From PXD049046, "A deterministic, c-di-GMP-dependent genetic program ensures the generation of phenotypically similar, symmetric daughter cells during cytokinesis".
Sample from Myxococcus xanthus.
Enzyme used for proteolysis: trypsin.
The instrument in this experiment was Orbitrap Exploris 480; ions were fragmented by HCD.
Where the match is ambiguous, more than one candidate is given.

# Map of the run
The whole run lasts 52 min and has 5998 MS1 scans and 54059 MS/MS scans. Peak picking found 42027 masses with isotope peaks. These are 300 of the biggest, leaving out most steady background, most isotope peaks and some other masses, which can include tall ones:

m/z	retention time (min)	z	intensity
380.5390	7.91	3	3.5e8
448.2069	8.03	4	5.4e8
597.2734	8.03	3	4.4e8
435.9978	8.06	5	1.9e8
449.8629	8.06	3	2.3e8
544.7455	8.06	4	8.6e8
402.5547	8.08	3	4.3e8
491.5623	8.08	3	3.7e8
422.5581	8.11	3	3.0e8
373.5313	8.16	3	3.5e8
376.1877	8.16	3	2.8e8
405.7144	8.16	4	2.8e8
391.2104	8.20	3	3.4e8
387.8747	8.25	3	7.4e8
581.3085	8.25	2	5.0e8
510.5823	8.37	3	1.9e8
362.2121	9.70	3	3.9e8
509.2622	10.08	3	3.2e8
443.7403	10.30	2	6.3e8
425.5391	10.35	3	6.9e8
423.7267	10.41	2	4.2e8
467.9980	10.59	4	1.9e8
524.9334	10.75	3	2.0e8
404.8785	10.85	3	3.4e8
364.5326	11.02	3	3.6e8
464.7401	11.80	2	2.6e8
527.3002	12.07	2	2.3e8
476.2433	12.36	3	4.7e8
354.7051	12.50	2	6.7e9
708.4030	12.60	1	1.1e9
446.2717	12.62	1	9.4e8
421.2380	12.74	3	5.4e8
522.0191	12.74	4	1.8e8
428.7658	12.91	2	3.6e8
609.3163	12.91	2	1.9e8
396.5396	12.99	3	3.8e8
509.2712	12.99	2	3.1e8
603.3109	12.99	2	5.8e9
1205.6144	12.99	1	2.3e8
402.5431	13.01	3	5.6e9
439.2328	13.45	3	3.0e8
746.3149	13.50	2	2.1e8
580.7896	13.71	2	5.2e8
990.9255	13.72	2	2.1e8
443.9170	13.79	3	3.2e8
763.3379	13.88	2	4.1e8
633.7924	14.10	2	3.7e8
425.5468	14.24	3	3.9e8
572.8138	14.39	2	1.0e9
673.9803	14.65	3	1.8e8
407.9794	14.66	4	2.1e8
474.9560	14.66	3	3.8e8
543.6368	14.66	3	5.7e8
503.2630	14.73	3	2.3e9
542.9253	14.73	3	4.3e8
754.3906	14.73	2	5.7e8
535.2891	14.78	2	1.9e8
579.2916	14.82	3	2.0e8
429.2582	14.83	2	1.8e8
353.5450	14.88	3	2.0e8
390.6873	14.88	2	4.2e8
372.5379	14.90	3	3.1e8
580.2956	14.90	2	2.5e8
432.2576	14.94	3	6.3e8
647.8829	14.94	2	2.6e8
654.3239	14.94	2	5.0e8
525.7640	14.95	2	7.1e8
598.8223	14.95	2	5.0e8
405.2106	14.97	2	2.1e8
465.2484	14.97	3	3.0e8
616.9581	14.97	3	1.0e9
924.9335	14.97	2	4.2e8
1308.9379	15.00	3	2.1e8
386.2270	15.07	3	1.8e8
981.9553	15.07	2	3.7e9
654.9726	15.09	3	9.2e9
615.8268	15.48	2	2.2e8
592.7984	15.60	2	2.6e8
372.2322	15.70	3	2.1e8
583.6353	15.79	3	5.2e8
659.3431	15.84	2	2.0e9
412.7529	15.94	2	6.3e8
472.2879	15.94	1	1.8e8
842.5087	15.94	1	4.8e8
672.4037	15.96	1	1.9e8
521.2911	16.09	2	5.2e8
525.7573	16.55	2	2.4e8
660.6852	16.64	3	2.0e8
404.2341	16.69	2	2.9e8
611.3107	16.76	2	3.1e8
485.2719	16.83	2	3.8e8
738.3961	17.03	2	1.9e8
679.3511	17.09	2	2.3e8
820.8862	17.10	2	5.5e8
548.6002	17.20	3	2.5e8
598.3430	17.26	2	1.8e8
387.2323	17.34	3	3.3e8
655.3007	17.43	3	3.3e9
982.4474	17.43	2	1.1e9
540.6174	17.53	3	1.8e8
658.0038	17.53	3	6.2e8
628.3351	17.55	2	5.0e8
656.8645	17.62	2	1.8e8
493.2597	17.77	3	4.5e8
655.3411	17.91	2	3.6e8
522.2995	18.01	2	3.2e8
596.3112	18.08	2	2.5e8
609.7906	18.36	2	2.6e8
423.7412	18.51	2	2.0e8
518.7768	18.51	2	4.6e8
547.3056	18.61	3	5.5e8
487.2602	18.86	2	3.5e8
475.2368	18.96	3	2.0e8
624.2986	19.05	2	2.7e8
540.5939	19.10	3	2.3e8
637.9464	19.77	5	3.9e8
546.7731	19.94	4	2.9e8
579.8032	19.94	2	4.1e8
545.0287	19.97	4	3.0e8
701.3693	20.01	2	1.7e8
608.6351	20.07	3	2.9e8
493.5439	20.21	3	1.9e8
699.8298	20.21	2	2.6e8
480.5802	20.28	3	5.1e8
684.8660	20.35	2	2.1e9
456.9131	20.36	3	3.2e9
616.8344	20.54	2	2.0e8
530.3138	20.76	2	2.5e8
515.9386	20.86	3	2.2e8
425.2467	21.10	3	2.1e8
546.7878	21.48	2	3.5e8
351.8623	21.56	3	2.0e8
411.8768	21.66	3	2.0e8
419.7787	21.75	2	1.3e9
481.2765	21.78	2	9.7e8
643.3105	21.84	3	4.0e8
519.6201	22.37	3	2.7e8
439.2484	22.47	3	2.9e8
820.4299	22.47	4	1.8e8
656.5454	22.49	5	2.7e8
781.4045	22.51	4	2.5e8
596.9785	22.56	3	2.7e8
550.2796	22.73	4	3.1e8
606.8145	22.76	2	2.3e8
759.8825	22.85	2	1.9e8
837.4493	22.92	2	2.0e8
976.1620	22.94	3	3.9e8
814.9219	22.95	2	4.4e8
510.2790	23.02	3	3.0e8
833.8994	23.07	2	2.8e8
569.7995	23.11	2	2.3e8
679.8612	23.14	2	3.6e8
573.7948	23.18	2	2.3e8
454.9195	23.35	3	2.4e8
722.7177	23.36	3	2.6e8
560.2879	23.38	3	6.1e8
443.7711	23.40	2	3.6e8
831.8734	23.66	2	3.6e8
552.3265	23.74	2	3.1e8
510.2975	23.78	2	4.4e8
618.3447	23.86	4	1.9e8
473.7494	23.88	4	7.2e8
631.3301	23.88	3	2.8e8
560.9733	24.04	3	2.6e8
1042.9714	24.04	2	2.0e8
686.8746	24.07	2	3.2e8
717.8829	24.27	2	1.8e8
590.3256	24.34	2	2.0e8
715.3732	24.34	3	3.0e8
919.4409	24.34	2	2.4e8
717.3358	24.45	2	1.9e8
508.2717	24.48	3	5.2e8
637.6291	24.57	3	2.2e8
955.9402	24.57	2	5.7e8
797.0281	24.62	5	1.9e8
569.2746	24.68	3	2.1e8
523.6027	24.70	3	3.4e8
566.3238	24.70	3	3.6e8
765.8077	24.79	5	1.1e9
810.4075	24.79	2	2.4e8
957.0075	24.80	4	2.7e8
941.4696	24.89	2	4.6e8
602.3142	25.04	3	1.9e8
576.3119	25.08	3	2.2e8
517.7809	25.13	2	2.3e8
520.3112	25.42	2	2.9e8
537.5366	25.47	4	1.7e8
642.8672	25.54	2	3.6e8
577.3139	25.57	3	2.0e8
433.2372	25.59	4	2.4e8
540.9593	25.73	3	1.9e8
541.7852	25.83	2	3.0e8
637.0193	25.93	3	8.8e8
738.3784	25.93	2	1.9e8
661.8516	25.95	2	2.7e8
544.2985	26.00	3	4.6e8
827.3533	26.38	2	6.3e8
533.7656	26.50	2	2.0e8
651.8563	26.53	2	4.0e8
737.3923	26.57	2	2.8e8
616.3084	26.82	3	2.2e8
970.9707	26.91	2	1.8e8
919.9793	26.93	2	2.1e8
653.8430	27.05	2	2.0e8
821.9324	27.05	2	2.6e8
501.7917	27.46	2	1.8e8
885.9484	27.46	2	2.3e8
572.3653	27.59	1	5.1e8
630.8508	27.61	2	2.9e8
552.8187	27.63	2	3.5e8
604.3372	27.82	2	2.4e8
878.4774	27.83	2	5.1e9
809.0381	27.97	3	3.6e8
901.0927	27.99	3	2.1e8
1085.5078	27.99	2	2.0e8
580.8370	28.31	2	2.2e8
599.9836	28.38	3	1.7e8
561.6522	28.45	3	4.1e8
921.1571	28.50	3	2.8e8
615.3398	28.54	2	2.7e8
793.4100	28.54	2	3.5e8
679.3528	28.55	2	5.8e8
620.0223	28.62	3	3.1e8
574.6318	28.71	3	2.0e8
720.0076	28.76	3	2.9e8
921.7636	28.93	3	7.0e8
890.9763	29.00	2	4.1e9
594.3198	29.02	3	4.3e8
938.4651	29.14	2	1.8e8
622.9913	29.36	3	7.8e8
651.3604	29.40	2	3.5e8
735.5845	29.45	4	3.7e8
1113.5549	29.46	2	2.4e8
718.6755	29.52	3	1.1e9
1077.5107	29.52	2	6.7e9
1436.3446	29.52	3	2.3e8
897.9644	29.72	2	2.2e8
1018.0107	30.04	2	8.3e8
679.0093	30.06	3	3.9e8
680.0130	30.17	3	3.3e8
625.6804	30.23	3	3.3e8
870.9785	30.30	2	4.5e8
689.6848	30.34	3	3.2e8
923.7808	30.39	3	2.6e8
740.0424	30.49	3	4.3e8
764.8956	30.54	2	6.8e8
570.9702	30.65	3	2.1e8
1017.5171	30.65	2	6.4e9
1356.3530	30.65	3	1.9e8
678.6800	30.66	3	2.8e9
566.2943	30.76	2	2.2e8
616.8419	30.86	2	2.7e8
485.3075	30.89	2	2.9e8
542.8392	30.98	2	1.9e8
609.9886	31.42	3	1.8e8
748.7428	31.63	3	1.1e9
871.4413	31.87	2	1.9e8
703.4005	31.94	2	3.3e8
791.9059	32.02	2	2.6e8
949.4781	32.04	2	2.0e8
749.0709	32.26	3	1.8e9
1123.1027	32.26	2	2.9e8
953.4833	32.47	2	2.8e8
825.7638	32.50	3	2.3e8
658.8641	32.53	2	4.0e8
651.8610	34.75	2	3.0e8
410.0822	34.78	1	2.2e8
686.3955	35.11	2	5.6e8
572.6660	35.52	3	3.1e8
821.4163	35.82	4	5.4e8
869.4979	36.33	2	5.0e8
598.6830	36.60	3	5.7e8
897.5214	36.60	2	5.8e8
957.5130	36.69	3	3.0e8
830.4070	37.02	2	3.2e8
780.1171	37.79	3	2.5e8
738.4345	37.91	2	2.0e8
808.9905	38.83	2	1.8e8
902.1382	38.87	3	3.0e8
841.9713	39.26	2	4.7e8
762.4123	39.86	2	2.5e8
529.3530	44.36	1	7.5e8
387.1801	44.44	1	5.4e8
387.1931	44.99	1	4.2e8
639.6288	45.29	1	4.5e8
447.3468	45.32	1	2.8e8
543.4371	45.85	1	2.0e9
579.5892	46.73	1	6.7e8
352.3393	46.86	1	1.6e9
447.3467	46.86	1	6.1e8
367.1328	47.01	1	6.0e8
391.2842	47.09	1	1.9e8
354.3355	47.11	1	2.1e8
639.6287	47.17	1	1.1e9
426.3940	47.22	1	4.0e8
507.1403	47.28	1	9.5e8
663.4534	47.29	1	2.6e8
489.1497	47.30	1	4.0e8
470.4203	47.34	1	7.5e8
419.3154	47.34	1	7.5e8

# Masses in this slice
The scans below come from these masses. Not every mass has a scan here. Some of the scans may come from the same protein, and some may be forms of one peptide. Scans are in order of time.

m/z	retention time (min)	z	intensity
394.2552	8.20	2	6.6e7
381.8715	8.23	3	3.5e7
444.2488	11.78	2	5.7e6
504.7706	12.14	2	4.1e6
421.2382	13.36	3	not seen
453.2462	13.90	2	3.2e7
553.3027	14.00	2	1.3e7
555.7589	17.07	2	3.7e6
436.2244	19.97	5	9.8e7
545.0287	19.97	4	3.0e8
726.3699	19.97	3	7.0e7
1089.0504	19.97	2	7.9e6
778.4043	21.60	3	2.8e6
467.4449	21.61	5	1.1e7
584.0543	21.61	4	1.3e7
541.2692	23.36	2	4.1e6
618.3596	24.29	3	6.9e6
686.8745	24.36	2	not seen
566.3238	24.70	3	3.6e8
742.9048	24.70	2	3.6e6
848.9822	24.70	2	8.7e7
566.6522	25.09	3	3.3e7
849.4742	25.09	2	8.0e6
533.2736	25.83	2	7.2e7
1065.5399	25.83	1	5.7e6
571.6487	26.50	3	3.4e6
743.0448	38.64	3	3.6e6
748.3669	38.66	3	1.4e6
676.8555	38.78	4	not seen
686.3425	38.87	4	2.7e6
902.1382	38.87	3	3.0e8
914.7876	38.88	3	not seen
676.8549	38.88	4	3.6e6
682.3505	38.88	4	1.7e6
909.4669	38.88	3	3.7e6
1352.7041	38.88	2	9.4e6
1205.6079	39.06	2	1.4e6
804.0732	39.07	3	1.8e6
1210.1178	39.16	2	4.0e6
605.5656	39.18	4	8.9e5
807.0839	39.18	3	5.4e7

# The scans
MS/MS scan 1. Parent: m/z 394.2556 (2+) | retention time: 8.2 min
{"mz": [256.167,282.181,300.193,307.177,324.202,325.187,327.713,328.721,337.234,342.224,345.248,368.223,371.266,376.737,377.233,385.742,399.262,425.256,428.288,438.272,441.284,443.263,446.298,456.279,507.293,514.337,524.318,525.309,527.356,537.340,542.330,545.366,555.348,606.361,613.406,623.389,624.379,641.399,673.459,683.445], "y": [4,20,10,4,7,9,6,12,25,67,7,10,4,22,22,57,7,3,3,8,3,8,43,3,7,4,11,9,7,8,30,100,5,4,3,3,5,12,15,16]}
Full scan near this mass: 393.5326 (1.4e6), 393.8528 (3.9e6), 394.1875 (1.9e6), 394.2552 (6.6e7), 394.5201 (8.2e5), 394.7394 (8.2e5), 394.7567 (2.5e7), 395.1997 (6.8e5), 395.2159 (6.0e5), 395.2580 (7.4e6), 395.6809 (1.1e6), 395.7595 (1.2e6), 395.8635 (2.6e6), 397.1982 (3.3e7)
Fragment assignments:
345.248 → y3
446.298 → y4
545.366 → y5
673.459 → y6
337.234 → y6^2
443.263 → b4
542.330 → b5
641.399 → b6
428.288 → y4-H2O
527.356 → y5-H2O
328.721 → y6-NH3^2
324.202 → b3-H2O
325.187 → b3-NH3
524.318 → b5-H2O
525.309 → b5-NH3
623.389 → b6-H2O
514.337 → a5
613.406 → a6
385.742 → precursor-NH3^2
282.181 → internal VTV-H2O
300.193 → internal VTV
399.262 → internal VTVV
Peptide: NKVTVVK - 0.99

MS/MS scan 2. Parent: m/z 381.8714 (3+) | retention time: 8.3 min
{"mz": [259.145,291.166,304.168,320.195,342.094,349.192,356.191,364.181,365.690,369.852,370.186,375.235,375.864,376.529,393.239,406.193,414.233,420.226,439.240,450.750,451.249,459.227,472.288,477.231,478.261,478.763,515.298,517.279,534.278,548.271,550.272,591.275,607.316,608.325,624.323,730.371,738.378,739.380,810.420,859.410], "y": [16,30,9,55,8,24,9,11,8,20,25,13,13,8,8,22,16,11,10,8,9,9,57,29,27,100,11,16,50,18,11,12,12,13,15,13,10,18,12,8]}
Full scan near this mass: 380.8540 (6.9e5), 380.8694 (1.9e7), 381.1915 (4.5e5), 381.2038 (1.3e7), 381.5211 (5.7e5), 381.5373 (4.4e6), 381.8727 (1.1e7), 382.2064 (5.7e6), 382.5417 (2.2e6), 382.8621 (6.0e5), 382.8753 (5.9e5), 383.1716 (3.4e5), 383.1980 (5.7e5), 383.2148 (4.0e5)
Fragment assignments:
291.166 → y3
406.193 → y4
477.231 → y5
548.271 → y6
730.371 → y8
365.690 → y8^2
859.410 → y9
414.233 → b4
375.864 → precursor-H2O^3
Peptide: GKVEVT(-h2o)AADGSK - 0.85

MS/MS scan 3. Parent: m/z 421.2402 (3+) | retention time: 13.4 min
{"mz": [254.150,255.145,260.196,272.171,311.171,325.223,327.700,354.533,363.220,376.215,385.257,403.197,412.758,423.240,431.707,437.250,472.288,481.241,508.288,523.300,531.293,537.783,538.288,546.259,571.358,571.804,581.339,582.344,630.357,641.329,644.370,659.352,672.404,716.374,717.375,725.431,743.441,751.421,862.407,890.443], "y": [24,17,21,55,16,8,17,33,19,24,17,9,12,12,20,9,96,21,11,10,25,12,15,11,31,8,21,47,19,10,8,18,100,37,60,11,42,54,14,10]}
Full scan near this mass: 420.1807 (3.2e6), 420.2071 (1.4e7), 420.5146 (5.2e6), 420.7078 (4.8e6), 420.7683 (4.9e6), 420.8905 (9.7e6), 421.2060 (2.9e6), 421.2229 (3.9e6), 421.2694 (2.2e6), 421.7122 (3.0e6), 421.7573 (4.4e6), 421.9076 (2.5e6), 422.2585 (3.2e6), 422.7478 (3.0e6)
Fragment assignments:
751.421 → y6
376.215 → y6^2
531.293 → y9^2
354.533 → y9^3
423.240 → y3-NH3
Peptide: SLPNVPVDHKR - 0.60

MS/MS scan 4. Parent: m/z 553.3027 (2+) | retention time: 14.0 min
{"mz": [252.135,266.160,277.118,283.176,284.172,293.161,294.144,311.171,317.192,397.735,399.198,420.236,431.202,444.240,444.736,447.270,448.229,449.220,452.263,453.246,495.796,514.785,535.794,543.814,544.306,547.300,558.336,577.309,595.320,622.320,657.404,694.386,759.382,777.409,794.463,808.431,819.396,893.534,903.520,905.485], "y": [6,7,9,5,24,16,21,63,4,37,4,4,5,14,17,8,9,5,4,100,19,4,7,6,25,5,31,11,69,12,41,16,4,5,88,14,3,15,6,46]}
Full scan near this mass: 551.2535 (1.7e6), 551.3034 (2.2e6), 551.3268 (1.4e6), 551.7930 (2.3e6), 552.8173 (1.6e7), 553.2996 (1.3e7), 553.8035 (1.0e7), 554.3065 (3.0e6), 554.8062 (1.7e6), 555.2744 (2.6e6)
Fragment assignments:
284.172 → y2
399.198 → y3
595.320 → y5
694.386 → y6
808.431 → y7
905.485 → y8
453.246 → y8^2
266.160 → y2-H2O
577.309 → y5-H2O
444.240 → y8-H2O^2
444.736 → y8-NH3^2
622.320 → internal PNVPVD
Peptide: SLPNVPVDHK - 0.99
Likely also present: NPVHVLQAAR (2+), giving b3 311.171, y3 317.192, b4 448.229, b5 547.300, y5 558.336, y6 657.404, y7 794.463, y8 893.534

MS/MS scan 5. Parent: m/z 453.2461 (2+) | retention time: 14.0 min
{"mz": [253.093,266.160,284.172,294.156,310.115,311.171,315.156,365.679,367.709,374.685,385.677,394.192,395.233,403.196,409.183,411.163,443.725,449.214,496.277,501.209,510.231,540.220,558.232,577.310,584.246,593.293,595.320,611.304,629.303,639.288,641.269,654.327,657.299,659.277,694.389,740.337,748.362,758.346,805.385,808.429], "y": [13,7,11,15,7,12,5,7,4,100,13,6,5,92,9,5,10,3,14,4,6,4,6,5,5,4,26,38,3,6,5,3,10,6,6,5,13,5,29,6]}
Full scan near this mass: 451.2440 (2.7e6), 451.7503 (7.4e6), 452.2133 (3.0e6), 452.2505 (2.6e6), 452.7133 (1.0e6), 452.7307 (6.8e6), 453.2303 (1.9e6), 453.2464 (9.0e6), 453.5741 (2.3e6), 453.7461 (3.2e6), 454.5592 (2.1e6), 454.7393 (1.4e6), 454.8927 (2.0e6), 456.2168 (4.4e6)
Relative to scan 4, this peptide measures about 200.11 Da lighter. The peaks in common include scan 4's y2, y5, y6 and y7.
Fragment assignments:
284.172 → y2
595.320 → y5
694.389 → y6
808.429 → y7
311.171 → b3
266.160 → y2-H2O
577.310 → y5-H2O
Peptide: PNVPVDHK - 0.80

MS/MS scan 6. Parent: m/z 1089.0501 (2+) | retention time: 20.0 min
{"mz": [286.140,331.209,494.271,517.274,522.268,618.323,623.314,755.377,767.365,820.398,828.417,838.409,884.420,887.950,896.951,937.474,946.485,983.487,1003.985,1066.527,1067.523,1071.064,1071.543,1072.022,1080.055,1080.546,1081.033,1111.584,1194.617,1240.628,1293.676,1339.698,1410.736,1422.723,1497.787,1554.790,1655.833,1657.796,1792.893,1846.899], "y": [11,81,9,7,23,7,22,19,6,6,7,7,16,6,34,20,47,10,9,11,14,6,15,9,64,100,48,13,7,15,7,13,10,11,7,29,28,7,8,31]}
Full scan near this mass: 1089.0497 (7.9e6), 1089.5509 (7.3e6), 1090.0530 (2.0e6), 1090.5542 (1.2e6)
Fragment assignments:
331.209 → y3
517.274 → y5
618.323 → y6
755.377 → y7
884.420 → y8
983.487 → y9
1111.584 → y10
1240.628 → y11
1339.698 → y12
1410.736 → y13
1554.790 → y15
1655.833 → y16
828.417 → y16^2
1792.893 → y17
896.951 → y17^2
946.485 → y18^2
286.140 → b3
522.268 → b5
623.314 → b6
767.365 → b8
838.409 → b9
937.474 → b10
1066.527 → b11
1194.617 → b12
1293.676 → b13
1422.723 → b14
1846.899 → b18
887.950 → y17-H2O^2
820.398 → b9-H2O
494.271 → a5
1080.055 → precursor-H2O^2
1080.546 → precursor-NH3^2
1067.523 → b11 isotope
Peptide: GIDVHTGSAVEKVEHTADGVR - 0.99

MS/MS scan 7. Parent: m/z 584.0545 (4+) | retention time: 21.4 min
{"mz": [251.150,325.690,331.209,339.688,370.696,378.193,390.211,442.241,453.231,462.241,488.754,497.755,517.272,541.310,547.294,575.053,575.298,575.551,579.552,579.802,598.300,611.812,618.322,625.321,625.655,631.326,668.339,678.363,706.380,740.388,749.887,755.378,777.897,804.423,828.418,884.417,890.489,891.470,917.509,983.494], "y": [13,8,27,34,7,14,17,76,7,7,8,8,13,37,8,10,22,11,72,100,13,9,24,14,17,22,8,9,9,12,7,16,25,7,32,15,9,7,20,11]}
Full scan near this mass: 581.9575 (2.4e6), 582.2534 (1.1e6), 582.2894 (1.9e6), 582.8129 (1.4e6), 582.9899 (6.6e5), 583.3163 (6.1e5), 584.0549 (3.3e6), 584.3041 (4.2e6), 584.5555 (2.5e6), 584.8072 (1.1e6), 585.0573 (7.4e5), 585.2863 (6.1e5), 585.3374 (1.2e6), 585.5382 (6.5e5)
Against scan 6, this peptide measures about 156.10 Da heavier. The peaks in common include scan 6's y3, y5, y6, y7, y8, y9 and y16^2. Shifted by that mass: that scan's b3 to 442.241 (b4 here), b5 to 678.363 (b6 here).
Fragment assignments:
331.209 → y3
517.272 → y5
618.322 → y6
755.378 → y7
378.193 → y7^2
884.417 → y8
983.494 → y9
777.897 → y15^2
828.418 → y16^2
598.300 → y17^3
631.326 → y18^3
442.241 → b4
541.310 → b5
678.363 → b6
339.688 → b6^2
390.211 → b7^2
462.241 → b9^2
497.755 → b10^2
547.294 → b11^2
611.812 → b12^2
668.339 → b19^3
740.388 → y14-H2O^2
453.231 → b9-H2O^2
488.754 → b10-H2O^2
579.552 → precursor-H2O^4
579.802 → precursor-NH3^4
Peptide: RGIDVHTGSAVEKVEHTADGVR - 0.99

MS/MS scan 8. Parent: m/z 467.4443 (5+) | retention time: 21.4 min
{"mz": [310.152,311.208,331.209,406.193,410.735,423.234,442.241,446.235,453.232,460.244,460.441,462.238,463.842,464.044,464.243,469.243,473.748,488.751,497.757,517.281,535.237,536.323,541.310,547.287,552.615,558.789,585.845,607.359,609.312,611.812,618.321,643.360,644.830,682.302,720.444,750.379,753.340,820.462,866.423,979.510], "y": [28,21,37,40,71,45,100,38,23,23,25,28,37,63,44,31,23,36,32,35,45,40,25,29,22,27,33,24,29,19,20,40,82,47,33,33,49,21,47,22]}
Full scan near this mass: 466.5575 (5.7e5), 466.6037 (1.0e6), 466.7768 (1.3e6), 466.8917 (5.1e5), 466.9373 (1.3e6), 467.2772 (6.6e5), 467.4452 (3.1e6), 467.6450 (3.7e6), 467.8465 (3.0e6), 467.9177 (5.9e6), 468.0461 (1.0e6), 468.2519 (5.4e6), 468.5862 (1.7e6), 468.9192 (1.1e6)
The same neutral mass as scan 7, at another charge and at about the same time. Recurring here: scan 7's b4, b5, b9^2, b10^2, b11^2, b12^2, y3 and y6.
Fragment assignments:
331.209 → y3
446.235 → y4
618.321 → y6
552.615 → y16^3
442.241 → b4
541.310 → b5
462.238 → b9^2
497.757 → b10^2
547.287 → b11^2
611.812 → b12^2
453.232 → b9-H2O^2
488.751 → b10-H2O^2
463.842 → precursor-H2O^5
464.044 → precursor-NH3^5
310.152 → internal HTA
464.243 → precursor-NH3^5 isotope
Peptide: RGIDVHTGSAVEKVEHTADGVR - 0.99
Likely also present: IATHILAFEGDSK (3+), giving y4 406.193, b4 423.234, y5 535.237, b5 536.323, y6 682.302, b7 720.444, y7 753.340, y8 866.423, y9 979.510

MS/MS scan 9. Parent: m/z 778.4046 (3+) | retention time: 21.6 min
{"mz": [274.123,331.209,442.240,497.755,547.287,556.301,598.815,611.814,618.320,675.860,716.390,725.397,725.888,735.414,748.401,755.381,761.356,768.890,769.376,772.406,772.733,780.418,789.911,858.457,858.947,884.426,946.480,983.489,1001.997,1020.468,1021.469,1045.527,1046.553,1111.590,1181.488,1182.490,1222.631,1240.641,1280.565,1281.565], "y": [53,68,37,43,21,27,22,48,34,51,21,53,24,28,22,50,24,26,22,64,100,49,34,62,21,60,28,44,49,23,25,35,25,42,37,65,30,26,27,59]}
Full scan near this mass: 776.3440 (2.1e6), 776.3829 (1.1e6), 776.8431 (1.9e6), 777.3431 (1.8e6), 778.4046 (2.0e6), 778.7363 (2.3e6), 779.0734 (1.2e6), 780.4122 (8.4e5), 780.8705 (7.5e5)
Same neutral mass as scan 7, in a different charge state and at about the same time. Recurring here: scan 7's b10^2, b11^2, b12^2, y3, y6, y7, y8 and y9.
Fragment assignments:
331.209 → y3
618.320 → y6
755.381 → y7
884.426 → y8
983.489 → y9
1111.590 → y10
556.301 → y10^2
1240.641 → y11
946.480 → y18^2
442.240 → b4
497.755 → b10^2
547.287 → b11^2
1222.631 → b12
611.814 → b12^2
675.860 → b13^2
725.397 → b14^2
789.911 → b15^2
858.457 → b16^2
1001.997 → b19^2
768.890 → y15-H2O^2
769.376 → y15-NH3^2
716.390 → b14-H2O^2
772.406 → precursor-H2O^3
772.733 → precursor-NH3^3
Peptide: RGIDVHTGSAVEKVEHTADGVR - 0.90

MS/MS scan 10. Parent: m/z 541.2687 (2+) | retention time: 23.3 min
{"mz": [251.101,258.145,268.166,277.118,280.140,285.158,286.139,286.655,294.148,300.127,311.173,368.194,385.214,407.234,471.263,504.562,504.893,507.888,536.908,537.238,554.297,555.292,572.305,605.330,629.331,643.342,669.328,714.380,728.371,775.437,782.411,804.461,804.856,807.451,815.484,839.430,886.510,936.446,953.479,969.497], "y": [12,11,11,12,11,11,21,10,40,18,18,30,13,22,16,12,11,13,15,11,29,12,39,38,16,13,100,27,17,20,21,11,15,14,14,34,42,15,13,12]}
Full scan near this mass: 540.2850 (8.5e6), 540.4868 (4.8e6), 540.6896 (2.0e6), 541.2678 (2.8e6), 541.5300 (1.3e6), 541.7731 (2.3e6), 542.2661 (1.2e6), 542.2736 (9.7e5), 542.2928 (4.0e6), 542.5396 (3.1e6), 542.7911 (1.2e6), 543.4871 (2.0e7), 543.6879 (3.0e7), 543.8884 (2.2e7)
Fragment assignments:
294.148 → y2
407.234 → y3
554.297 → y4
669.328 → y5
782.411 → y6
839.430 → y7
953.479 → y8
300.127 → b4
277.118 → y2-NH3
605.330 → y5-CH4SO
775.437 → y7-CH4SO
936.446 → y8-NH3
285.158 → internal NGI
286.139 → internal GID
Peptide: GANGIDFLM(ox)K - 0.99

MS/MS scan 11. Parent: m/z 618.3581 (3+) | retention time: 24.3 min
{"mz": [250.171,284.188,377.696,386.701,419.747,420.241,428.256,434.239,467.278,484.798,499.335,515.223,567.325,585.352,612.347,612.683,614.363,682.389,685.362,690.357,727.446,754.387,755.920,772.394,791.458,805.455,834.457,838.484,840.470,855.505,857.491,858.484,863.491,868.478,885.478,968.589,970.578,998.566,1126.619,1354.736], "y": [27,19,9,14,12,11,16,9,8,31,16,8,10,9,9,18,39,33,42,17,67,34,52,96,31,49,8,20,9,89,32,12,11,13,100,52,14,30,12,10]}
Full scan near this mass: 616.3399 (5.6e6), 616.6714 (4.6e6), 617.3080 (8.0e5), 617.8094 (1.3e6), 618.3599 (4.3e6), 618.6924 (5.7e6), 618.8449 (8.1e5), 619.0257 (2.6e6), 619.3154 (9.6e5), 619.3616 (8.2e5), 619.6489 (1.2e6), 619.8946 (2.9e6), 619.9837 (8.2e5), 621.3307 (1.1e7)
Fragment assignments:
499.335 → y4
250.171 → y4^2
614.363 → y5
727.446 → y6
855.505 → y7
428.256 → y7^2
968.589 → y8
484.798 → y8^2
685.362 → b6
772.394 → b7
386.701 → b7^2
885.478 → b8
998.566 → b9
1126.619 → b10
1354.736 → b12
755.920 → b13^2
805.455 → b14^2
838.484 → y7-NH3
419.747 → y7-NH3^2
840.470 → y15-NH3^2
754.387 → b7-H2O
377.696 → b7-H2O^2
434.239 → b8-H2O^2
612.683 → precursor-NH3^3
Peptide: RVLNSDSILQIDRVPK - 0.99

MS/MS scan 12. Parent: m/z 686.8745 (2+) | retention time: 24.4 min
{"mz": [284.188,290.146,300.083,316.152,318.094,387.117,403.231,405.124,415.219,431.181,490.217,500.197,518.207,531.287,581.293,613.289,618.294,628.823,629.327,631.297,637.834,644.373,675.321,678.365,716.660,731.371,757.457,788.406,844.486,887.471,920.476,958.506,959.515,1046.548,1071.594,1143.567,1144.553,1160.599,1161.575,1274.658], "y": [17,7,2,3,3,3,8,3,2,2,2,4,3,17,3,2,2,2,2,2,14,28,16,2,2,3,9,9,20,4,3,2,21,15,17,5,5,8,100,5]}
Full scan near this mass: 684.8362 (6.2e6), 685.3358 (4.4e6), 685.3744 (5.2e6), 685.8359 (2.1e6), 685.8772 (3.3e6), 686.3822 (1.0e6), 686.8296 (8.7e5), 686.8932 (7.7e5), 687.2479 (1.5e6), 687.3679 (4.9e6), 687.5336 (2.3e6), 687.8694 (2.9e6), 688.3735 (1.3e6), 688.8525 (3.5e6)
Fragment assignments:
290.146 → y2
403.231 → y3
531.287 → y4
644.373 → y5
757.457 → y6
844.486 → y7
959.515 → y8
1046.548 → y9
1160.599 → y10
1143.567 → y10-NH3
628.823 → y11-NH3^2
678.365 → precursor-NH3^2
316.152 → internal DSI
629.327 → y11-NH3^2 isotope
Peptide: VLNSDSILQIDR - 0.99

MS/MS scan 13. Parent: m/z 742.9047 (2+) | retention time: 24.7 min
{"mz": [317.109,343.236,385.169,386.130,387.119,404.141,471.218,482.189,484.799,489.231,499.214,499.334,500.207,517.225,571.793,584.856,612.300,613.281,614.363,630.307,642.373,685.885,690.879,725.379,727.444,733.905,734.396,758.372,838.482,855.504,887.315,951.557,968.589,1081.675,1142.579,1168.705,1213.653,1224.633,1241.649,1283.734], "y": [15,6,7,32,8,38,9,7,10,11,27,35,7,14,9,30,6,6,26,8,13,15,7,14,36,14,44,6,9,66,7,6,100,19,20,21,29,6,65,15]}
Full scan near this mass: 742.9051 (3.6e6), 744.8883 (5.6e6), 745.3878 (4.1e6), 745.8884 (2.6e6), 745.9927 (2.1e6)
Relative to scan 11, this peptide measures about 368.26 Da lighter. The peaks in common include scan 11's y4, y5, y6, y7, y8 and y8^2. Shifted by that mass: that scan's b6 to 317.109 (b3 here), b7 to 404.141 (b4 here), b8 to 517.225 (b5 here), b9 to 630.307 (b6 here), b10 to 758.372 (b7 here).
Fragment assignments:
343.236 → y3
499.334 → y4
614.363 → y5
727.444 → y6
855.504 → y7
968.589 → y8
484.799 → y8^2
1081.675 → y9
1168.705 → y10
584.856 → y10^2
1283.734 → y11
642.373 → y11^2
685.885 → y12^2
317.109 → b3
404.141 → b4
517.225 → b5
630.307 → b6
758.372 → b7
1142.579 → b10
571.793 → b10^2
1241.649 → b11
838.482 → y7-NH3
951.557 → y8-NH3
386.130 → b4-H2O
387.119 → b4-NH3
499.214 → b5-H2O
612.300 → b6-H2O
613.281 → b6-NH3
1224.633 → b11-NH3
489.231 → a5
1213.653 → a11
733.905 → precursor-H2O^2
734.396 → precursor-NH3^2
Peptide: NSDSILQIDRVPK - 0.99

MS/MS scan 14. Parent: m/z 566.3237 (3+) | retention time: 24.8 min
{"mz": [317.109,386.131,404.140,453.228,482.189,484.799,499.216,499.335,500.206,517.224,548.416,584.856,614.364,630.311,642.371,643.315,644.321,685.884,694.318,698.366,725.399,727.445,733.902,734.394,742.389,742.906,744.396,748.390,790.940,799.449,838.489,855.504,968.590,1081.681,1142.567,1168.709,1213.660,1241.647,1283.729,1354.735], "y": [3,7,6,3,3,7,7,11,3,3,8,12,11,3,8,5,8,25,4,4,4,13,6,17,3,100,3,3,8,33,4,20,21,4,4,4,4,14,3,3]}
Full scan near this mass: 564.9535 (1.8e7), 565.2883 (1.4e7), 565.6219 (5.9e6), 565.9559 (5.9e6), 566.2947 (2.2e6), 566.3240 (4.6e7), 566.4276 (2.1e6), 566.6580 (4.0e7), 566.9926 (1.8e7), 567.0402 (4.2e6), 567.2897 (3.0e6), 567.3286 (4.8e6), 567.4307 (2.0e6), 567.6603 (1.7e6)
Compared with scan 11, the neutral mass is about 156.10 Da lighter. The peaks in common include scan 11's y4, y5, y6, y7, y8 and y8^2.
Fragment assignments:
499.335 → y4
614.364 → y5
727.445 → y6
855.504 → y7
968.590 → y8
484.799 → y8^2
1081.681 → y9
1168.709 → y10
584.856 → y10^2
1283.729 → y11
642.371 → y11^2
685.884 → y12^2
742.906 → y13^2
799.449 → y14^2
1354.735 → b12
733.902 → y13-H2O^2
734.394 → y13-NH3^2
790.940 → y14-NH3^2
317.109 → internal NSD
404.140 → internal NSDS
Peptide: VLNSDSILQIDRVPK - 0.99

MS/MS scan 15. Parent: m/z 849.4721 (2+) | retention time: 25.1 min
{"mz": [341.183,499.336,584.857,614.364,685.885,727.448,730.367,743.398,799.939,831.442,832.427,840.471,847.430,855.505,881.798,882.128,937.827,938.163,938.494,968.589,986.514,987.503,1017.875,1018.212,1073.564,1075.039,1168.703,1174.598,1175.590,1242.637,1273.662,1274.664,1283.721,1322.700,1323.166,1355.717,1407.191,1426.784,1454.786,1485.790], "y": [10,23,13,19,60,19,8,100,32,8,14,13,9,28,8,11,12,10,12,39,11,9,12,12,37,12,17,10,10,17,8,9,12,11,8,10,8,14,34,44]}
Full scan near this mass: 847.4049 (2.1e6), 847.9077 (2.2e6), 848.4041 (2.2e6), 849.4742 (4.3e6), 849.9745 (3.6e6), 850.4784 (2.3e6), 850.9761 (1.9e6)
Relative to scan 14, the neutral mass is about 0.98 Da heavier. The peaks in common include scan 14's y5, y6, y7, y8, y10, y10^2, y11 and y12^2. Shifted by that mass, divided by the ion's charge: that scan's b12 to 1355.717, y13^2 to 743.398, y14^2 to 799.939.
Fragment assignments:
499.336 → y4
614.364 → y5
727.448 → y6
855.505 → y7
968.589 → y8
1168.703 → y10
584.857 → y10^2
1283.721 → y11
685.885 → y12^2
1485.790 → y13
743.398 → y13^2
799.939 → y14^2
730.367 → b7
1355.717 → b12
1454.786 → b13
1426.784 → a13
840.471 → precursor-H2O^2
Peptide: VLN(deam)SDSILQIDRVPK - 0.99

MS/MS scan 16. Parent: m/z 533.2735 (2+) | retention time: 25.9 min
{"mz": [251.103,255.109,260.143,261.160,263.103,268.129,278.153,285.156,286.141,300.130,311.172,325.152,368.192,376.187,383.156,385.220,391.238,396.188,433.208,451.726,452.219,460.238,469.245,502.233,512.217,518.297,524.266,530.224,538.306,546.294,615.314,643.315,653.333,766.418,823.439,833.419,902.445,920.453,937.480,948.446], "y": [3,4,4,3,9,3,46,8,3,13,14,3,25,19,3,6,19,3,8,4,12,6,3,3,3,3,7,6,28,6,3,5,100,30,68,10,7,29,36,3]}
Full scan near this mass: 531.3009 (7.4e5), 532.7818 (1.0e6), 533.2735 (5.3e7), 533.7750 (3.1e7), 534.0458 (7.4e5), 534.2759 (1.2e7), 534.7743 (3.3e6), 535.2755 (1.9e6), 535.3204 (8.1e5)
Relative to scan 10, the neutral mass is about 15.99 Da lighter. The peaks in common include scan 10's b4. Shifted by that mass: scan 10's y2 to 278.153, y3 to 391.238, y4 to 538.306, y5 to 653.333, y6 to 766.418.
Fragment assignments:
278.153 → y2
391.238 → y3
538.306 → y4
653.333 → y5
766.418 → y6
823.439 → y7
937.480 → y8
469.245 → y8^2
300.130 → b4
260.143 → y2-H2O
920.453 → y8-NH3
460.238 → y8-H2O^2
396.188 → b5-NH3
524.266 → precursor-H2O^2
261.160 → internal FL
263.103 → internal DF
285.156 → internal NGI
286.141 → internal GID
376.187 → internal IDF
433.208 → internal GIDF
Peptide: GANGIDFLMK - 0.99

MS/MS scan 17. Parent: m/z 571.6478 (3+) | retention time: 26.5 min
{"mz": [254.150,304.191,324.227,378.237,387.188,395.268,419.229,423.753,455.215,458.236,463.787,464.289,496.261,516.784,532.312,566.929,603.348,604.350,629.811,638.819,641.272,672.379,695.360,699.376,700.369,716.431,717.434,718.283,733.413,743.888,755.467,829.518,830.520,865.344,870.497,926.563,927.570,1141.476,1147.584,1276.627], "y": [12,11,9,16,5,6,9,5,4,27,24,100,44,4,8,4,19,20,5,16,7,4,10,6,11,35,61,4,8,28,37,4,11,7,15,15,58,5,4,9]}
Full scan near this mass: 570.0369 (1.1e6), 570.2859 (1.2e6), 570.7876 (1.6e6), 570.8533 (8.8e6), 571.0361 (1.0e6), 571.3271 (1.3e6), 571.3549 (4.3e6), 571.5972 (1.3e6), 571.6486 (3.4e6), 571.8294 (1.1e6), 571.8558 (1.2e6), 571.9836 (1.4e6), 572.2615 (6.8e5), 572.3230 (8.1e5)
Fragment assignments:
733.413 → y6
423.753 → y7^2
516.784 → y9^2
1147.584 → y10
1276.627 → y11
638.819 → y11^2
695.360 → y12^2
743.888 → y13^2
496.261 → y13^3
324.227 → b3
629.811 → y11-H2O^2
Peptide: LLPIEDADISKELEK - 0.90

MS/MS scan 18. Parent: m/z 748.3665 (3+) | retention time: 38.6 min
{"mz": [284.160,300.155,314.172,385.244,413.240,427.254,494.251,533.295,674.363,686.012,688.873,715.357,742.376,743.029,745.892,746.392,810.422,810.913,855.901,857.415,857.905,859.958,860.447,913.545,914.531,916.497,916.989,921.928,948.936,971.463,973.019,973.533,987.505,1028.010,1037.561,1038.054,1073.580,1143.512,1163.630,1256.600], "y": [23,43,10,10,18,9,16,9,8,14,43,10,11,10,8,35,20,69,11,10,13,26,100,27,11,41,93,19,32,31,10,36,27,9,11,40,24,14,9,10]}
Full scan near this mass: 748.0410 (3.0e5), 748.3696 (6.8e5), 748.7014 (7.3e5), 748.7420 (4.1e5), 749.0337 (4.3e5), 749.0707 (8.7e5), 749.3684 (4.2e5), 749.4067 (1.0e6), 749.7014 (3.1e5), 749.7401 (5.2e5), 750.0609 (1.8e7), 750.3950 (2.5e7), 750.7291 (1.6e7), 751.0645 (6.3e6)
Fragment assignments:
533.295 → y5
987.505 → y9
494.251 → y9^2
921.928 → y16^2
971.463 → y17^2
1028.010 → y18^2
1143.512 → b10
1256.600 → b11
284.160 → b3-H2O
742.376 → precursor-H2O^3
Peptide: TSIVEYMPALLPIEDADISK with a calcium ion in place of two protons (+37.947 Da); the site is not settled - 0.40

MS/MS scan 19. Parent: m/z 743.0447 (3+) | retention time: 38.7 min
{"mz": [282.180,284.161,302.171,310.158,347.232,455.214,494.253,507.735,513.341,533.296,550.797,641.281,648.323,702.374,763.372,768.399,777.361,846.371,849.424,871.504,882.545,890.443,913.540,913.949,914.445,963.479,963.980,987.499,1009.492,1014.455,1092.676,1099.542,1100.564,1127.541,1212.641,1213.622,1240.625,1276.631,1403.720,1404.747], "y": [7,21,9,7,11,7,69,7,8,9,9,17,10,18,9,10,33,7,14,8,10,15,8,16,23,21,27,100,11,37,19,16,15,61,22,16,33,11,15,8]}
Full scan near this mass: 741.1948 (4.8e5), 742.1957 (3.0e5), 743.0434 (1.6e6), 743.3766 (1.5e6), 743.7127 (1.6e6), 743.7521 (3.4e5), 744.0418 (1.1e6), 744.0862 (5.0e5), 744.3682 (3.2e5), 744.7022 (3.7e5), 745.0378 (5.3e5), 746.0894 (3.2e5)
Fragment assignments: no assignments
Peptide: not identified

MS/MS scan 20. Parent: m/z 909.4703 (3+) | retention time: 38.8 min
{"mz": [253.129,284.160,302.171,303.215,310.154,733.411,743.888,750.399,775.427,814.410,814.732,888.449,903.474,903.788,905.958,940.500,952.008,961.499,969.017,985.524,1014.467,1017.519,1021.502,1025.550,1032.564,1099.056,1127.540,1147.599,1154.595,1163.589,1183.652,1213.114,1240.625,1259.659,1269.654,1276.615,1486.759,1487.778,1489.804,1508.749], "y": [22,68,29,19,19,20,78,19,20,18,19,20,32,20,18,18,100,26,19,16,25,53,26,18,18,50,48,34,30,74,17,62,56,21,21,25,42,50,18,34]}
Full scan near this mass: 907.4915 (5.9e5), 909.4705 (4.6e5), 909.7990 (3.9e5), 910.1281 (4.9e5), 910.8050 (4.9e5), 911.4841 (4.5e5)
Fragment assignments: no assignments
Peptide: not identified

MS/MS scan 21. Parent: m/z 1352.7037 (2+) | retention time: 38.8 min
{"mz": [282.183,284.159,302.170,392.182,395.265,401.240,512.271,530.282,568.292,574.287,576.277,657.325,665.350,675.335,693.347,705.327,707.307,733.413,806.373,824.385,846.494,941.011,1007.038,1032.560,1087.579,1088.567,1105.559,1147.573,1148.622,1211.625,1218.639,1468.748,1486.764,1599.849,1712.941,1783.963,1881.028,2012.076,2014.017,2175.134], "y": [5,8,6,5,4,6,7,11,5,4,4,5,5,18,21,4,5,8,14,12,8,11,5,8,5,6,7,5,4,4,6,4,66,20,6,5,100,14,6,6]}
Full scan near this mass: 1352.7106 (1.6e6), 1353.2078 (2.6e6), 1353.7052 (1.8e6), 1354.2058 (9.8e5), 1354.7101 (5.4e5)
Fragment assignments:
733.413 → y6
846.494 → y7
1032.560 → y9
1147.573 → y10
1486.764 → y13
1599.849 → y14
1712.941 → y15
1783.963 → y16
1881.028 → y17
941.011 → y17^2
2012.076 → y18
2175.134 → y19
302.170 → b3
401.240 → b4
530.282 → b5
693.347 → b6
824.385 → b7
1105.559 → b10
1218.639 → b11
1468.748 → y13-H2O
284.159 → b3-H2O
512.271 → b5-H2O
675.335 → b6-H2O
806.373 → b7-H2O
665.350 → a6
282.183 → internal PAL
392.182 → internal VEY
395.265 → internal PALL
Peptide: TSIVEYMPALLPIEDADISKELEK - 0.99

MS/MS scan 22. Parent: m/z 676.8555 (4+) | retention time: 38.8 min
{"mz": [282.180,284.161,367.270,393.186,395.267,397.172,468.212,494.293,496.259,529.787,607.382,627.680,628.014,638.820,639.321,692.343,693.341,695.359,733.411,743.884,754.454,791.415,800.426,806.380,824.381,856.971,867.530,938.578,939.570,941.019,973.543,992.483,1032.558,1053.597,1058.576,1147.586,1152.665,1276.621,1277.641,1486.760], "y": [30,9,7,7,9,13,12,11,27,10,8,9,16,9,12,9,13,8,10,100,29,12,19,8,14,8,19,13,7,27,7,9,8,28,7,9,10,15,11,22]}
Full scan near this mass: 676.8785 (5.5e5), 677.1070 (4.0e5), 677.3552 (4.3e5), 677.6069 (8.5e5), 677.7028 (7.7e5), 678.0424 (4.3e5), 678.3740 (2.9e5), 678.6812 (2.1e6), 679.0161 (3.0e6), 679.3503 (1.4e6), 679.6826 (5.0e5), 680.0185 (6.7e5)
Same neutral mass as scan 21, in a different charge state and at about the same time. Recurring here: scan 21's b6, b7, y6, y9, y10, y13 and y17^2.
Fragment assignments:
733.411 → y6
1032.558 → y9
1147.586 → y10
1276.621 → y11
638.820 → y11^2
695.359 → y12^2
1486.760 → y13
743.884 → y13^2
496.259 → y13^3
800.426 → y14^2
856.971 → y15^2
941.019 → y17^2
627.680 → y17^3
693.341 → b6
824.381 → b7
992.483 → b9
791.415 → y14-H2O^2
284.161 → b3-H2O
806.380 → b7-H2O
282.180 → internal PAL
395.267 → internal PALL
628.014 → y17^3 isotope
639.321 → y11^2 isotope
Peptide: TSIVEYMPALLPIEDADISKELEK - 0.90
Likely also present: EAVDALFLTFVK (2+), giving y5 607.382, y6 754.454, y7 867.530, y8 938.578, y9 1053.597, y10 1152.665

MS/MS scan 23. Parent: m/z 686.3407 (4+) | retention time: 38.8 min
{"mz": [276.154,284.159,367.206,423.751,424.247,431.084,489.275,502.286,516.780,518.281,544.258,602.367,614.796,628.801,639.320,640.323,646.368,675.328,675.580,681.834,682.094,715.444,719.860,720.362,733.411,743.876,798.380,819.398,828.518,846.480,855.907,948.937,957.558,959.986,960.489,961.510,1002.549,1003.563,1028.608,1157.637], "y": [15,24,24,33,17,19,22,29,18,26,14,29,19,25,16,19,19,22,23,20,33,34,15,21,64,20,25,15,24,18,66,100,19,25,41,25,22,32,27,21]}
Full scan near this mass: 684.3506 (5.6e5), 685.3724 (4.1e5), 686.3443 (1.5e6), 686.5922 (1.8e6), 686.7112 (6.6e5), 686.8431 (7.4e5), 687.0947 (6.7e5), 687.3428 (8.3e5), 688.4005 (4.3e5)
Fragment assignments:
276.154 → y2
518.281 → y4
646.368 → y5
733.411 → y6
367.206 → y6^2
846.480 → y7
423.751 → y7^2
961.510 → y8
516.780 → y9^2
819.398 → y14^2
959.986 → y17^2
640.323 → y17^3
639.320 → y22^4
284.159 → b3-H2O
675.328 → b6-H2O
681.834 → precursor-H2O^4
682.094 → precursor-NH3^4
960.489 → y17^2 isotope
Peptide: TSIVEYMPALLPIEDADISKELEK, carrying a calcium ion in place of two protons (+37.947 Da) at an undetermined site - 0.40

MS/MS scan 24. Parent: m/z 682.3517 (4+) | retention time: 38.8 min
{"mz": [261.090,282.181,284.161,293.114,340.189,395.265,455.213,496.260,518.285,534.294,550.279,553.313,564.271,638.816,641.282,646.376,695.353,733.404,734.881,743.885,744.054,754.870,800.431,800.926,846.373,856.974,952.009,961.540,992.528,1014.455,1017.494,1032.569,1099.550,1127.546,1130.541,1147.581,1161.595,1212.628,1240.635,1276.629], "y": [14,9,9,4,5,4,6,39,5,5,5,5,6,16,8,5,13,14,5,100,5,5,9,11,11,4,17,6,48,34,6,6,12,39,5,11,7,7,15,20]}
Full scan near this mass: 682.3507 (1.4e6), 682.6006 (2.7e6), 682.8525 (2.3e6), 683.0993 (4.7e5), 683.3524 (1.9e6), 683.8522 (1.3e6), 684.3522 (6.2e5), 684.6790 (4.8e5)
Fragment assignments:
518.285 → y4
646.376 → y5
733.404 → y6
1032.569 → y9
1147.581 → y10
1276.629 → y11
638.816 → y11^2
695.353 → y12^2
743.885 → y13^2
496.260 → y13^3
800.431 → y14^2
856.974 → y15^2
846.373 → b7
1014.455 → b9
1127.546 → b10
1240.635 → b11
1130.541 → y10-NH3
734.881 → y13-H2O^2
284.161 → b3-H2O
1099.550 → a10
1212.628 → a11
282.181 → internal PAL
340.189 → internal PIE
395.265 → internal PALL
455.213 → internal PIED
641.282 → internal PIEDAD
800.926 → y14^2 isotope
Peptide: TSIVEYMPALLPIEDADISKELEK with a sodium ion in place of a proton (+21.982 Da) (unlocalised) - 0.40

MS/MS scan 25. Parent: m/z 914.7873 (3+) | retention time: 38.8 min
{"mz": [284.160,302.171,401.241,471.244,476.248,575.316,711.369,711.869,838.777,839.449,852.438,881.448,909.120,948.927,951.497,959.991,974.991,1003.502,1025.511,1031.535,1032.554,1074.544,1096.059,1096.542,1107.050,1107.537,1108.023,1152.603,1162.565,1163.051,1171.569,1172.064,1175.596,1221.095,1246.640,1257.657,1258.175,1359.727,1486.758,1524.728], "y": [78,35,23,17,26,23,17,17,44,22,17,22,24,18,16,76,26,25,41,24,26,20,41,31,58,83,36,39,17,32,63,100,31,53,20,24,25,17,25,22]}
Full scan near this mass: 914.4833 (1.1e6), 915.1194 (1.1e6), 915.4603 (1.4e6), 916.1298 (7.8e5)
Fragment assignments:
1032.554 → y9
1524.728 → y13
959.991 → y17^2
1025.511 → y18^2
1107.050 → y19^2
1171.569 → y20^2
1221.095 → y21^2
302.171 → b3
401.241 → b4
1162.565 → y20-H2O^2
1163.051 → y20-NH3^2
284.160 → b3-H2O
909.120 → precursor-NH3^3
1172.064 → y20^2 isotope
Peptide: TSIVEYMPALLPIEDADISKELEK with a calcium ion in place of two protons (+37.947 Da) (unlocalised) - 0.40

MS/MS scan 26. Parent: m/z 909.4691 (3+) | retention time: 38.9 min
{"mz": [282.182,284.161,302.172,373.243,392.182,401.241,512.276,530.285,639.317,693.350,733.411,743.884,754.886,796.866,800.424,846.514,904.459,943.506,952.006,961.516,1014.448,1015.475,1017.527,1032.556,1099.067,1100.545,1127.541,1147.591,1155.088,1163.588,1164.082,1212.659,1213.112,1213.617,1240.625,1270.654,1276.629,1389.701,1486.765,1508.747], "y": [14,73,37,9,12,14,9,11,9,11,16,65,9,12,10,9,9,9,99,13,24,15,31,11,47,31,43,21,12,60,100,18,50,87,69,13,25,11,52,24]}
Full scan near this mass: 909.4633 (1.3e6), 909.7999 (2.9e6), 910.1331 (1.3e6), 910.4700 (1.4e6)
Fragment assignments: no assignments
Peptide: no peptide assigned

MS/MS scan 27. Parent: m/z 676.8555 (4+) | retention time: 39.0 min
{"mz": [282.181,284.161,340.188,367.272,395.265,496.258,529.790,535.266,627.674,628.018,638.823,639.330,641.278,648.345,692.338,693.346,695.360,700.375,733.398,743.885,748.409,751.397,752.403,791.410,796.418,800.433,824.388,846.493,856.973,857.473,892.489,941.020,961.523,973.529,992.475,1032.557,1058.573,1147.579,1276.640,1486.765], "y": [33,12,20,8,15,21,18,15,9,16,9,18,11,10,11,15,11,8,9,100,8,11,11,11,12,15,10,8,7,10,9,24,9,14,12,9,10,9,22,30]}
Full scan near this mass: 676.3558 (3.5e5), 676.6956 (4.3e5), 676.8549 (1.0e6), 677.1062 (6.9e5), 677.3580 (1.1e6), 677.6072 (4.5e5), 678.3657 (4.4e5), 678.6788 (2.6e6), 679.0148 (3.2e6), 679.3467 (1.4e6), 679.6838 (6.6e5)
The same precursor as scan 22 and at about the same time. The peaks in common include that scan's y12^2, y13, y13^2, y13^3, y14^2, y15^2, y17^2 and y17^3.
Fragment assignments:
733.398 → y6
846.493 → y7
961.523 → y8
1032.557 → y9
1147.579 → y10
1276.640 → y11
638.823 → y11^2
695.360 → y12^2
1486.765 → y13
743.885 → y13^2
496.258 → y13^3
800.433 → y14^2
856.973 → y15^2
892.489 → y16^2
941.020 → y17^2
627.674 → y17^3
693.346 → b6
824.388 → b7
992.475 → b9
791.410 → y14-H2O^2
284.161 → b3-H2O
282.181 → internal PAL
340.188 → internal PIE
395.265 → internal PALL
641.278 → internal PIEDAD
857.473 → y15^2 isotope
Peptide: TSIVEYMPALLPIEDADISKELEK - 0.99

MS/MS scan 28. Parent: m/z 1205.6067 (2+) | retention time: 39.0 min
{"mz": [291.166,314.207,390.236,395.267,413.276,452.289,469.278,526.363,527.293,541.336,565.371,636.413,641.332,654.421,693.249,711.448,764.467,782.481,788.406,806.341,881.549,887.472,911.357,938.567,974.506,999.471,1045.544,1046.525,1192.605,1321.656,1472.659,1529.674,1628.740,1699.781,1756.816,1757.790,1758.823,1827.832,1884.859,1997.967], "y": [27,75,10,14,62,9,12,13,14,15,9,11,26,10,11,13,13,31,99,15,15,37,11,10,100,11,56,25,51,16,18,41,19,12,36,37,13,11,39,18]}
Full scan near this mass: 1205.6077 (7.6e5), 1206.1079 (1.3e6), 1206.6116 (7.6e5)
Fragment assignments:
291.166 → y3
390.236 → y4
527.293 → y5
641.332 → y6
788.406 → y7
887.472 → y8
974.506 → y9
1045.544 → y10
1192.605 → y11
1321.656 → y12
1472.659 → y13
1529.674 → y14
1628.740 → y15
1699.781 → y16
1756.816 → y17
1827.832 → y18
1884.859 → y19
1997.967 → y20
999.471 → y20^2
314.207 → b3
413.276 → b4
526.363 → b5
654.421 → b7
711.448 → b8
782.481 → b9
881.549 → b10
938.567 → b11
395.267 → b4-H2O
565.371 → b6-H2O
636.413 → b7-H2O
764.467 → b9-H2O
Peptide: SIIVLGAGAVGC(triox)EFASVFNHVGSK - 0.90

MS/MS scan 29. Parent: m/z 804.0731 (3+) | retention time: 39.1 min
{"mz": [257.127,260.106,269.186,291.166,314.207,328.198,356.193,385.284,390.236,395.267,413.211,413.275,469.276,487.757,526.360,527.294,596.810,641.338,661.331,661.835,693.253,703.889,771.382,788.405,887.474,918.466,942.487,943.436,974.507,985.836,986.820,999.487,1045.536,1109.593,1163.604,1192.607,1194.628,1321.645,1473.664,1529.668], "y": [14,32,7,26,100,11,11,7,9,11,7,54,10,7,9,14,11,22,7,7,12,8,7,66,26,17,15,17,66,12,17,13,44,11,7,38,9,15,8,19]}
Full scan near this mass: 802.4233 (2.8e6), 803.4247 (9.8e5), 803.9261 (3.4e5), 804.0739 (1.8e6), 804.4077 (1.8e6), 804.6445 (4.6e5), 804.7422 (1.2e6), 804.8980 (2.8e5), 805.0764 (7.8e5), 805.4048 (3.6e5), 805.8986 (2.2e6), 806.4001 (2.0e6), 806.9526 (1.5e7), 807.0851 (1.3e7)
Same neutral mass as scan 28, at another charge and at about the same time. The peaks in common include scan 28's y6, y7, y8, y9, y10, y11, y12 and y14.
Fragment assignments:
291.166 → y3
390.236 → y4
527.294 → y5
641.338 → y6
788.405 → y7
887.474 → y8
974.507 → y9
487.757 → y9^2
1045.536 → y10
1192.607 → y11
596.810 → y11^2
1321.645 → y12
661.331 → y12^2
1529.668 → y14
314.207 → b3
413.275 → b4
526.360 → b5
771.382 → y7-NH3
395.267 → b4-H2O
385.284 → a4
257.127 → internal GAGA
661.835 → y12^2 isotope
Peptide: SIIVLGAGAVGC(triox)EFASVFNHVGSK - 0.85

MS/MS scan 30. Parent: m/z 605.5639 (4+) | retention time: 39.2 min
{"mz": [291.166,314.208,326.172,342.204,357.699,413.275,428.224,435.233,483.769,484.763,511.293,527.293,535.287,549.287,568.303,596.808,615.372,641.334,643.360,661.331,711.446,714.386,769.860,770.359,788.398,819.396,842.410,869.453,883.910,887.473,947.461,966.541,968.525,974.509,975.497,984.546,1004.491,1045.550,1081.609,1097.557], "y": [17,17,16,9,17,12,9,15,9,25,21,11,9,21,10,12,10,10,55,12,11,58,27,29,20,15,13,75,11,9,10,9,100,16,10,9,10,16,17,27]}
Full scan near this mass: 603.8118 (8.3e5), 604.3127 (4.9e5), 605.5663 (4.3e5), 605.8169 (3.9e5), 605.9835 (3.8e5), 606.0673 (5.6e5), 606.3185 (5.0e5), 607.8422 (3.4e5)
Against scan 28, the neutral mass is about 9.03 Da heavier. Shared peaks include that scan's b8, y3, y5, y6, y7, y8, y9 and y10.
Fragment assignments:
291.166 → y3
527.293 → y5
641.334 → y6
788.398 → y7
887.473 → y8
974.509 → y9
1045.550 → y10
596.808 → y11^2
661.331 → y12^2
769.860 → y14^2
819.396 → y15^2
947.461 → y19^2
314.208 → b3
413.275 → b4
711.446 → b8
869.453 → y8-H2O
435.233 → y8-H2O^2
770.359 → y14^2 isotope
Peptide: SIIVLGAGAVGC(cam)EFASVFNHVGSK - 0.99

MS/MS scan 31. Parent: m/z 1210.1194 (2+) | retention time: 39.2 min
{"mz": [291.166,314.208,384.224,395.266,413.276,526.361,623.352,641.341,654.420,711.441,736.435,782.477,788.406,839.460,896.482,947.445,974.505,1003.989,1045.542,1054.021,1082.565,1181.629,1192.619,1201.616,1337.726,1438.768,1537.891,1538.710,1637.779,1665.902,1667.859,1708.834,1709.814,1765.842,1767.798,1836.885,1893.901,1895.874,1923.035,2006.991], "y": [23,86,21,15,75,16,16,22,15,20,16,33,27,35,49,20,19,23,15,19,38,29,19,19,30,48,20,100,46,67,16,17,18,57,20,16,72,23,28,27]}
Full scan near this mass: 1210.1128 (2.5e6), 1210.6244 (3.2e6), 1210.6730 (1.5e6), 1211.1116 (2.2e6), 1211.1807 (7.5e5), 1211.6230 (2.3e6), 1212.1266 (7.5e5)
Same neutral mass as scan 30, in a different charge state and at about the same time. Recurring here: that scan's b4, b8, y3, y6, y7, y9, y10 and y19^2.
Fragment assignments:
291.166 → y3
641.341 → y6
788.406 → y7
974.505 → y9
1045.542 → y10
1192.619 → y11
1538.710 → y14
1637.779 → y15
1708.834 → y16
1765.842 → y17
1836.885 → y18
1893.901 → y19
947.445 → y19^2
2006.991 → y20
1003.989 → y20^2
314.208 → b3
413.276 → b4
526.361 → b5
654.420 → b7
711.441 → b8
782.477 → b9
395.266 → b4-H2O
1201.616 → precursor-NH3^2
Peptide: SIIVLGAGAVGC(cam)EFASVFNHVGSK - 0.99

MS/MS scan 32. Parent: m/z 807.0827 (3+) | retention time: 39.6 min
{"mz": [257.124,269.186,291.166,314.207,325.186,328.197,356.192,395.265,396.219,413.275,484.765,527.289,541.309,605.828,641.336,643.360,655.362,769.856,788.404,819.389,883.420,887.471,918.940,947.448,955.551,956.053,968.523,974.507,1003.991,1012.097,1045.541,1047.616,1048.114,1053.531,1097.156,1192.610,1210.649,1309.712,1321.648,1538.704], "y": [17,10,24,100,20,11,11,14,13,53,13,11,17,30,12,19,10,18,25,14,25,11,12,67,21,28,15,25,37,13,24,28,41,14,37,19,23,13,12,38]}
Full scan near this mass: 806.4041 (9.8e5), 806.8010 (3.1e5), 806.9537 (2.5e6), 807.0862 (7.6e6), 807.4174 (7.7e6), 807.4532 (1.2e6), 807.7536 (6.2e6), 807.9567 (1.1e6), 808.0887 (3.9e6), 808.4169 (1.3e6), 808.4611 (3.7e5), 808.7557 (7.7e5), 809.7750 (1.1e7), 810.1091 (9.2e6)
Same neutral mass as scan 30, at another charge and at about the same time. The peaks in common include scan 30's y6, y7, y8, y9, y10, y14^2, y15^2 and y19^2.
Fragment assignments:
291.166 → y3
527.289 → y5
641.336 → y6
788.404 → y7
887.471 → y8
974.507 → y9
1045.541 → y10
1192.610 → y11
1321.648 → y12
1538.704 → y14
769.856 → y14^2
819.389 → y15^2
883.420 → y17^2
918.940 → y18^2
947.448 → y19^2
1003.991 → y20^2
1053.531 → y21^2
314.207 → b3
413.275 → b4
395.265 → b4-H2O
257.124 → internal GAGA
Peptide: SIIVLGAGAVGC(cam)EFASVFNHVGSK - 0.99
Likely also present: LREMIPEVLEVVSV (2+), giving b5 643.360, b8 968.523, b10 1210.649, b11 1309.712

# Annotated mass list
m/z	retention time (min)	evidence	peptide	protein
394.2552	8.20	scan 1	NKVTVVK	lpdA
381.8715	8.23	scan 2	GKVEVT(-h2o)AADGSK	lpdA
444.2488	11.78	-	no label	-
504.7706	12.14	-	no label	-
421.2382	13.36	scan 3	SLPNVPVDHKR (uncertain)	lpdA, if the peptide is right
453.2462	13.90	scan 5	PNVPVDHK (uncertain)	lpdA, if the peptide is right
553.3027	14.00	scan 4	SLPNVPVDHK	lpdA
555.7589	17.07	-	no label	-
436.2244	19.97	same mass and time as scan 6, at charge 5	GIDVHTGSAVEKVEHTADGVR	lpdA
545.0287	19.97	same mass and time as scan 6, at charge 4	GIDVHTGSAVEKVEHTADGVR	lpdA
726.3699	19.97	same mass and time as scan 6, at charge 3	GIDVHTGSAVEKVEHTADGVR	lpdA
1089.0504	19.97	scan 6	GIDVHTGSAVEKVEHTADGVR	lpdA
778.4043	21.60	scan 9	RGIDVHTGSAVEKVEHTADGVR	lpdA
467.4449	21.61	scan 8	RGIDVHTGSAVEKVEHTADGVR	lpdA
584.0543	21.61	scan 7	RGIDVHTGSAVEKVEHTADGVR	lpdA
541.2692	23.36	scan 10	GANGIDFLM(ox)K	lpdA
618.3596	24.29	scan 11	RVLNSDSILQIDRVPK	lpdA
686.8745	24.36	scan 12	VLNSDSILQIDR	lpdA
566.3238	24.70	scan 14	VLNSDSILQIDRVPK	lpdA
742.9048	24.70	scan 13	NSDSILQIDRVPK	lpdA
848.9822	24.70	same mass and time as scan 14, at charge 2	VLNSDSILQIDRVPK	lpdA
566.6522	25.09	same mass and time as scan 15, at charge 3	VLN(deam)SDSILQIDRVPK	lpdA
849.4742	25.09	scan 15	VLN(deam)SDSILQIDRVPK	lpdA
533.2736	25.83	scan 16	GANGIDFLMK	lpdA
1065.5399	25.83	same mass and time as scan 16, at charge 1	GANGIDFLMK	lpdA
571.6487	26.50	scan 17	LLPIEDADISKELEK	lpdA
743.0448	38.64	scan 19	no label	-
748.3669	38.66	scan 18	TSIVEYMPALLPIEDADISK + a calcium ion in place of two protons (+37.947 Da) (site open) (only a guess)	lpdA, if the peptide is right
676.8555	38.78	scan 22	TSIVEYMPALLPIEDADISKELEK	lpdA
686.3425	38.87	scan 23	TSIVEYMPALLPIEDADISKELEK, carrying a calcium ion in place of two protons (+37.947 Da) at an undetermined site (only a guess)	lpdA, if the peptide is right
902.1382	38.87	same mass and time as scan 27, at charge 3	TSIVEYMPALLPIEDADISKELEK	lpdA
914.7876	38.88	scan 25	TSIVEYMPALLPIEDADISKELEK plus a calcium ion in place of two protons (+37.947 Da), site not determined (only a guess)	lpdA, if the peptide is right
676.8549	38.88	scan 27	TSIVEYMPALLPIEDADISKELEK	lpdA
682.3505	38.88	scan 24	TSIVEYMPALLPIEDADISKELEK and a sodium ion in place of a proton (+21.982 Da), position not fixed by the fragments (only a guess)	lpdA, if the peptide is right
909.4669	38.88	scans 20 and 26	no label	-
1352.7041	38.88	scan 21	TSIVEYMPALLPIEDADISKELEK	lpdA
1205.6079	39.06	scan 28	SIIVLGAGAVGC(triox)EFASVFNHVGSK	lpdA
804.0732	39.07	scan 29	SIIVLGAGAVGC(triox)EFASVFNHVGSK	lpdA
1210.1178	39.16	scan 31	SIIVLGAGAVGC(cam)EFASVFNHVGSK	lpdA
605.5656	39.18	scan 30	SIIVLGAGAVGC(cam)EFASVFNHVGSK	lpdA
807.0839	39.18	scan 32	SIIVLGAGAVGC(cam)EFASVFNHVGSK	lpdA

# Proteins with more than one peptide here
- Scans 1, 2, 4, 6, 7, 8, 9, 10, 11, 12, 13, 14, 15, 16, 17, 21, 22, 27, 28, 29, 30, 31 and 32: 13 peptides of Dihydrolipoyl dehydrogenase (lpdA, Q1D4M9). These scans cover residues 95-104, 106-112, 121-132, 150-223 and 228-249 of its 465 residues. Scans 3, 5, 18, 23, 24 and 25 may belong here too.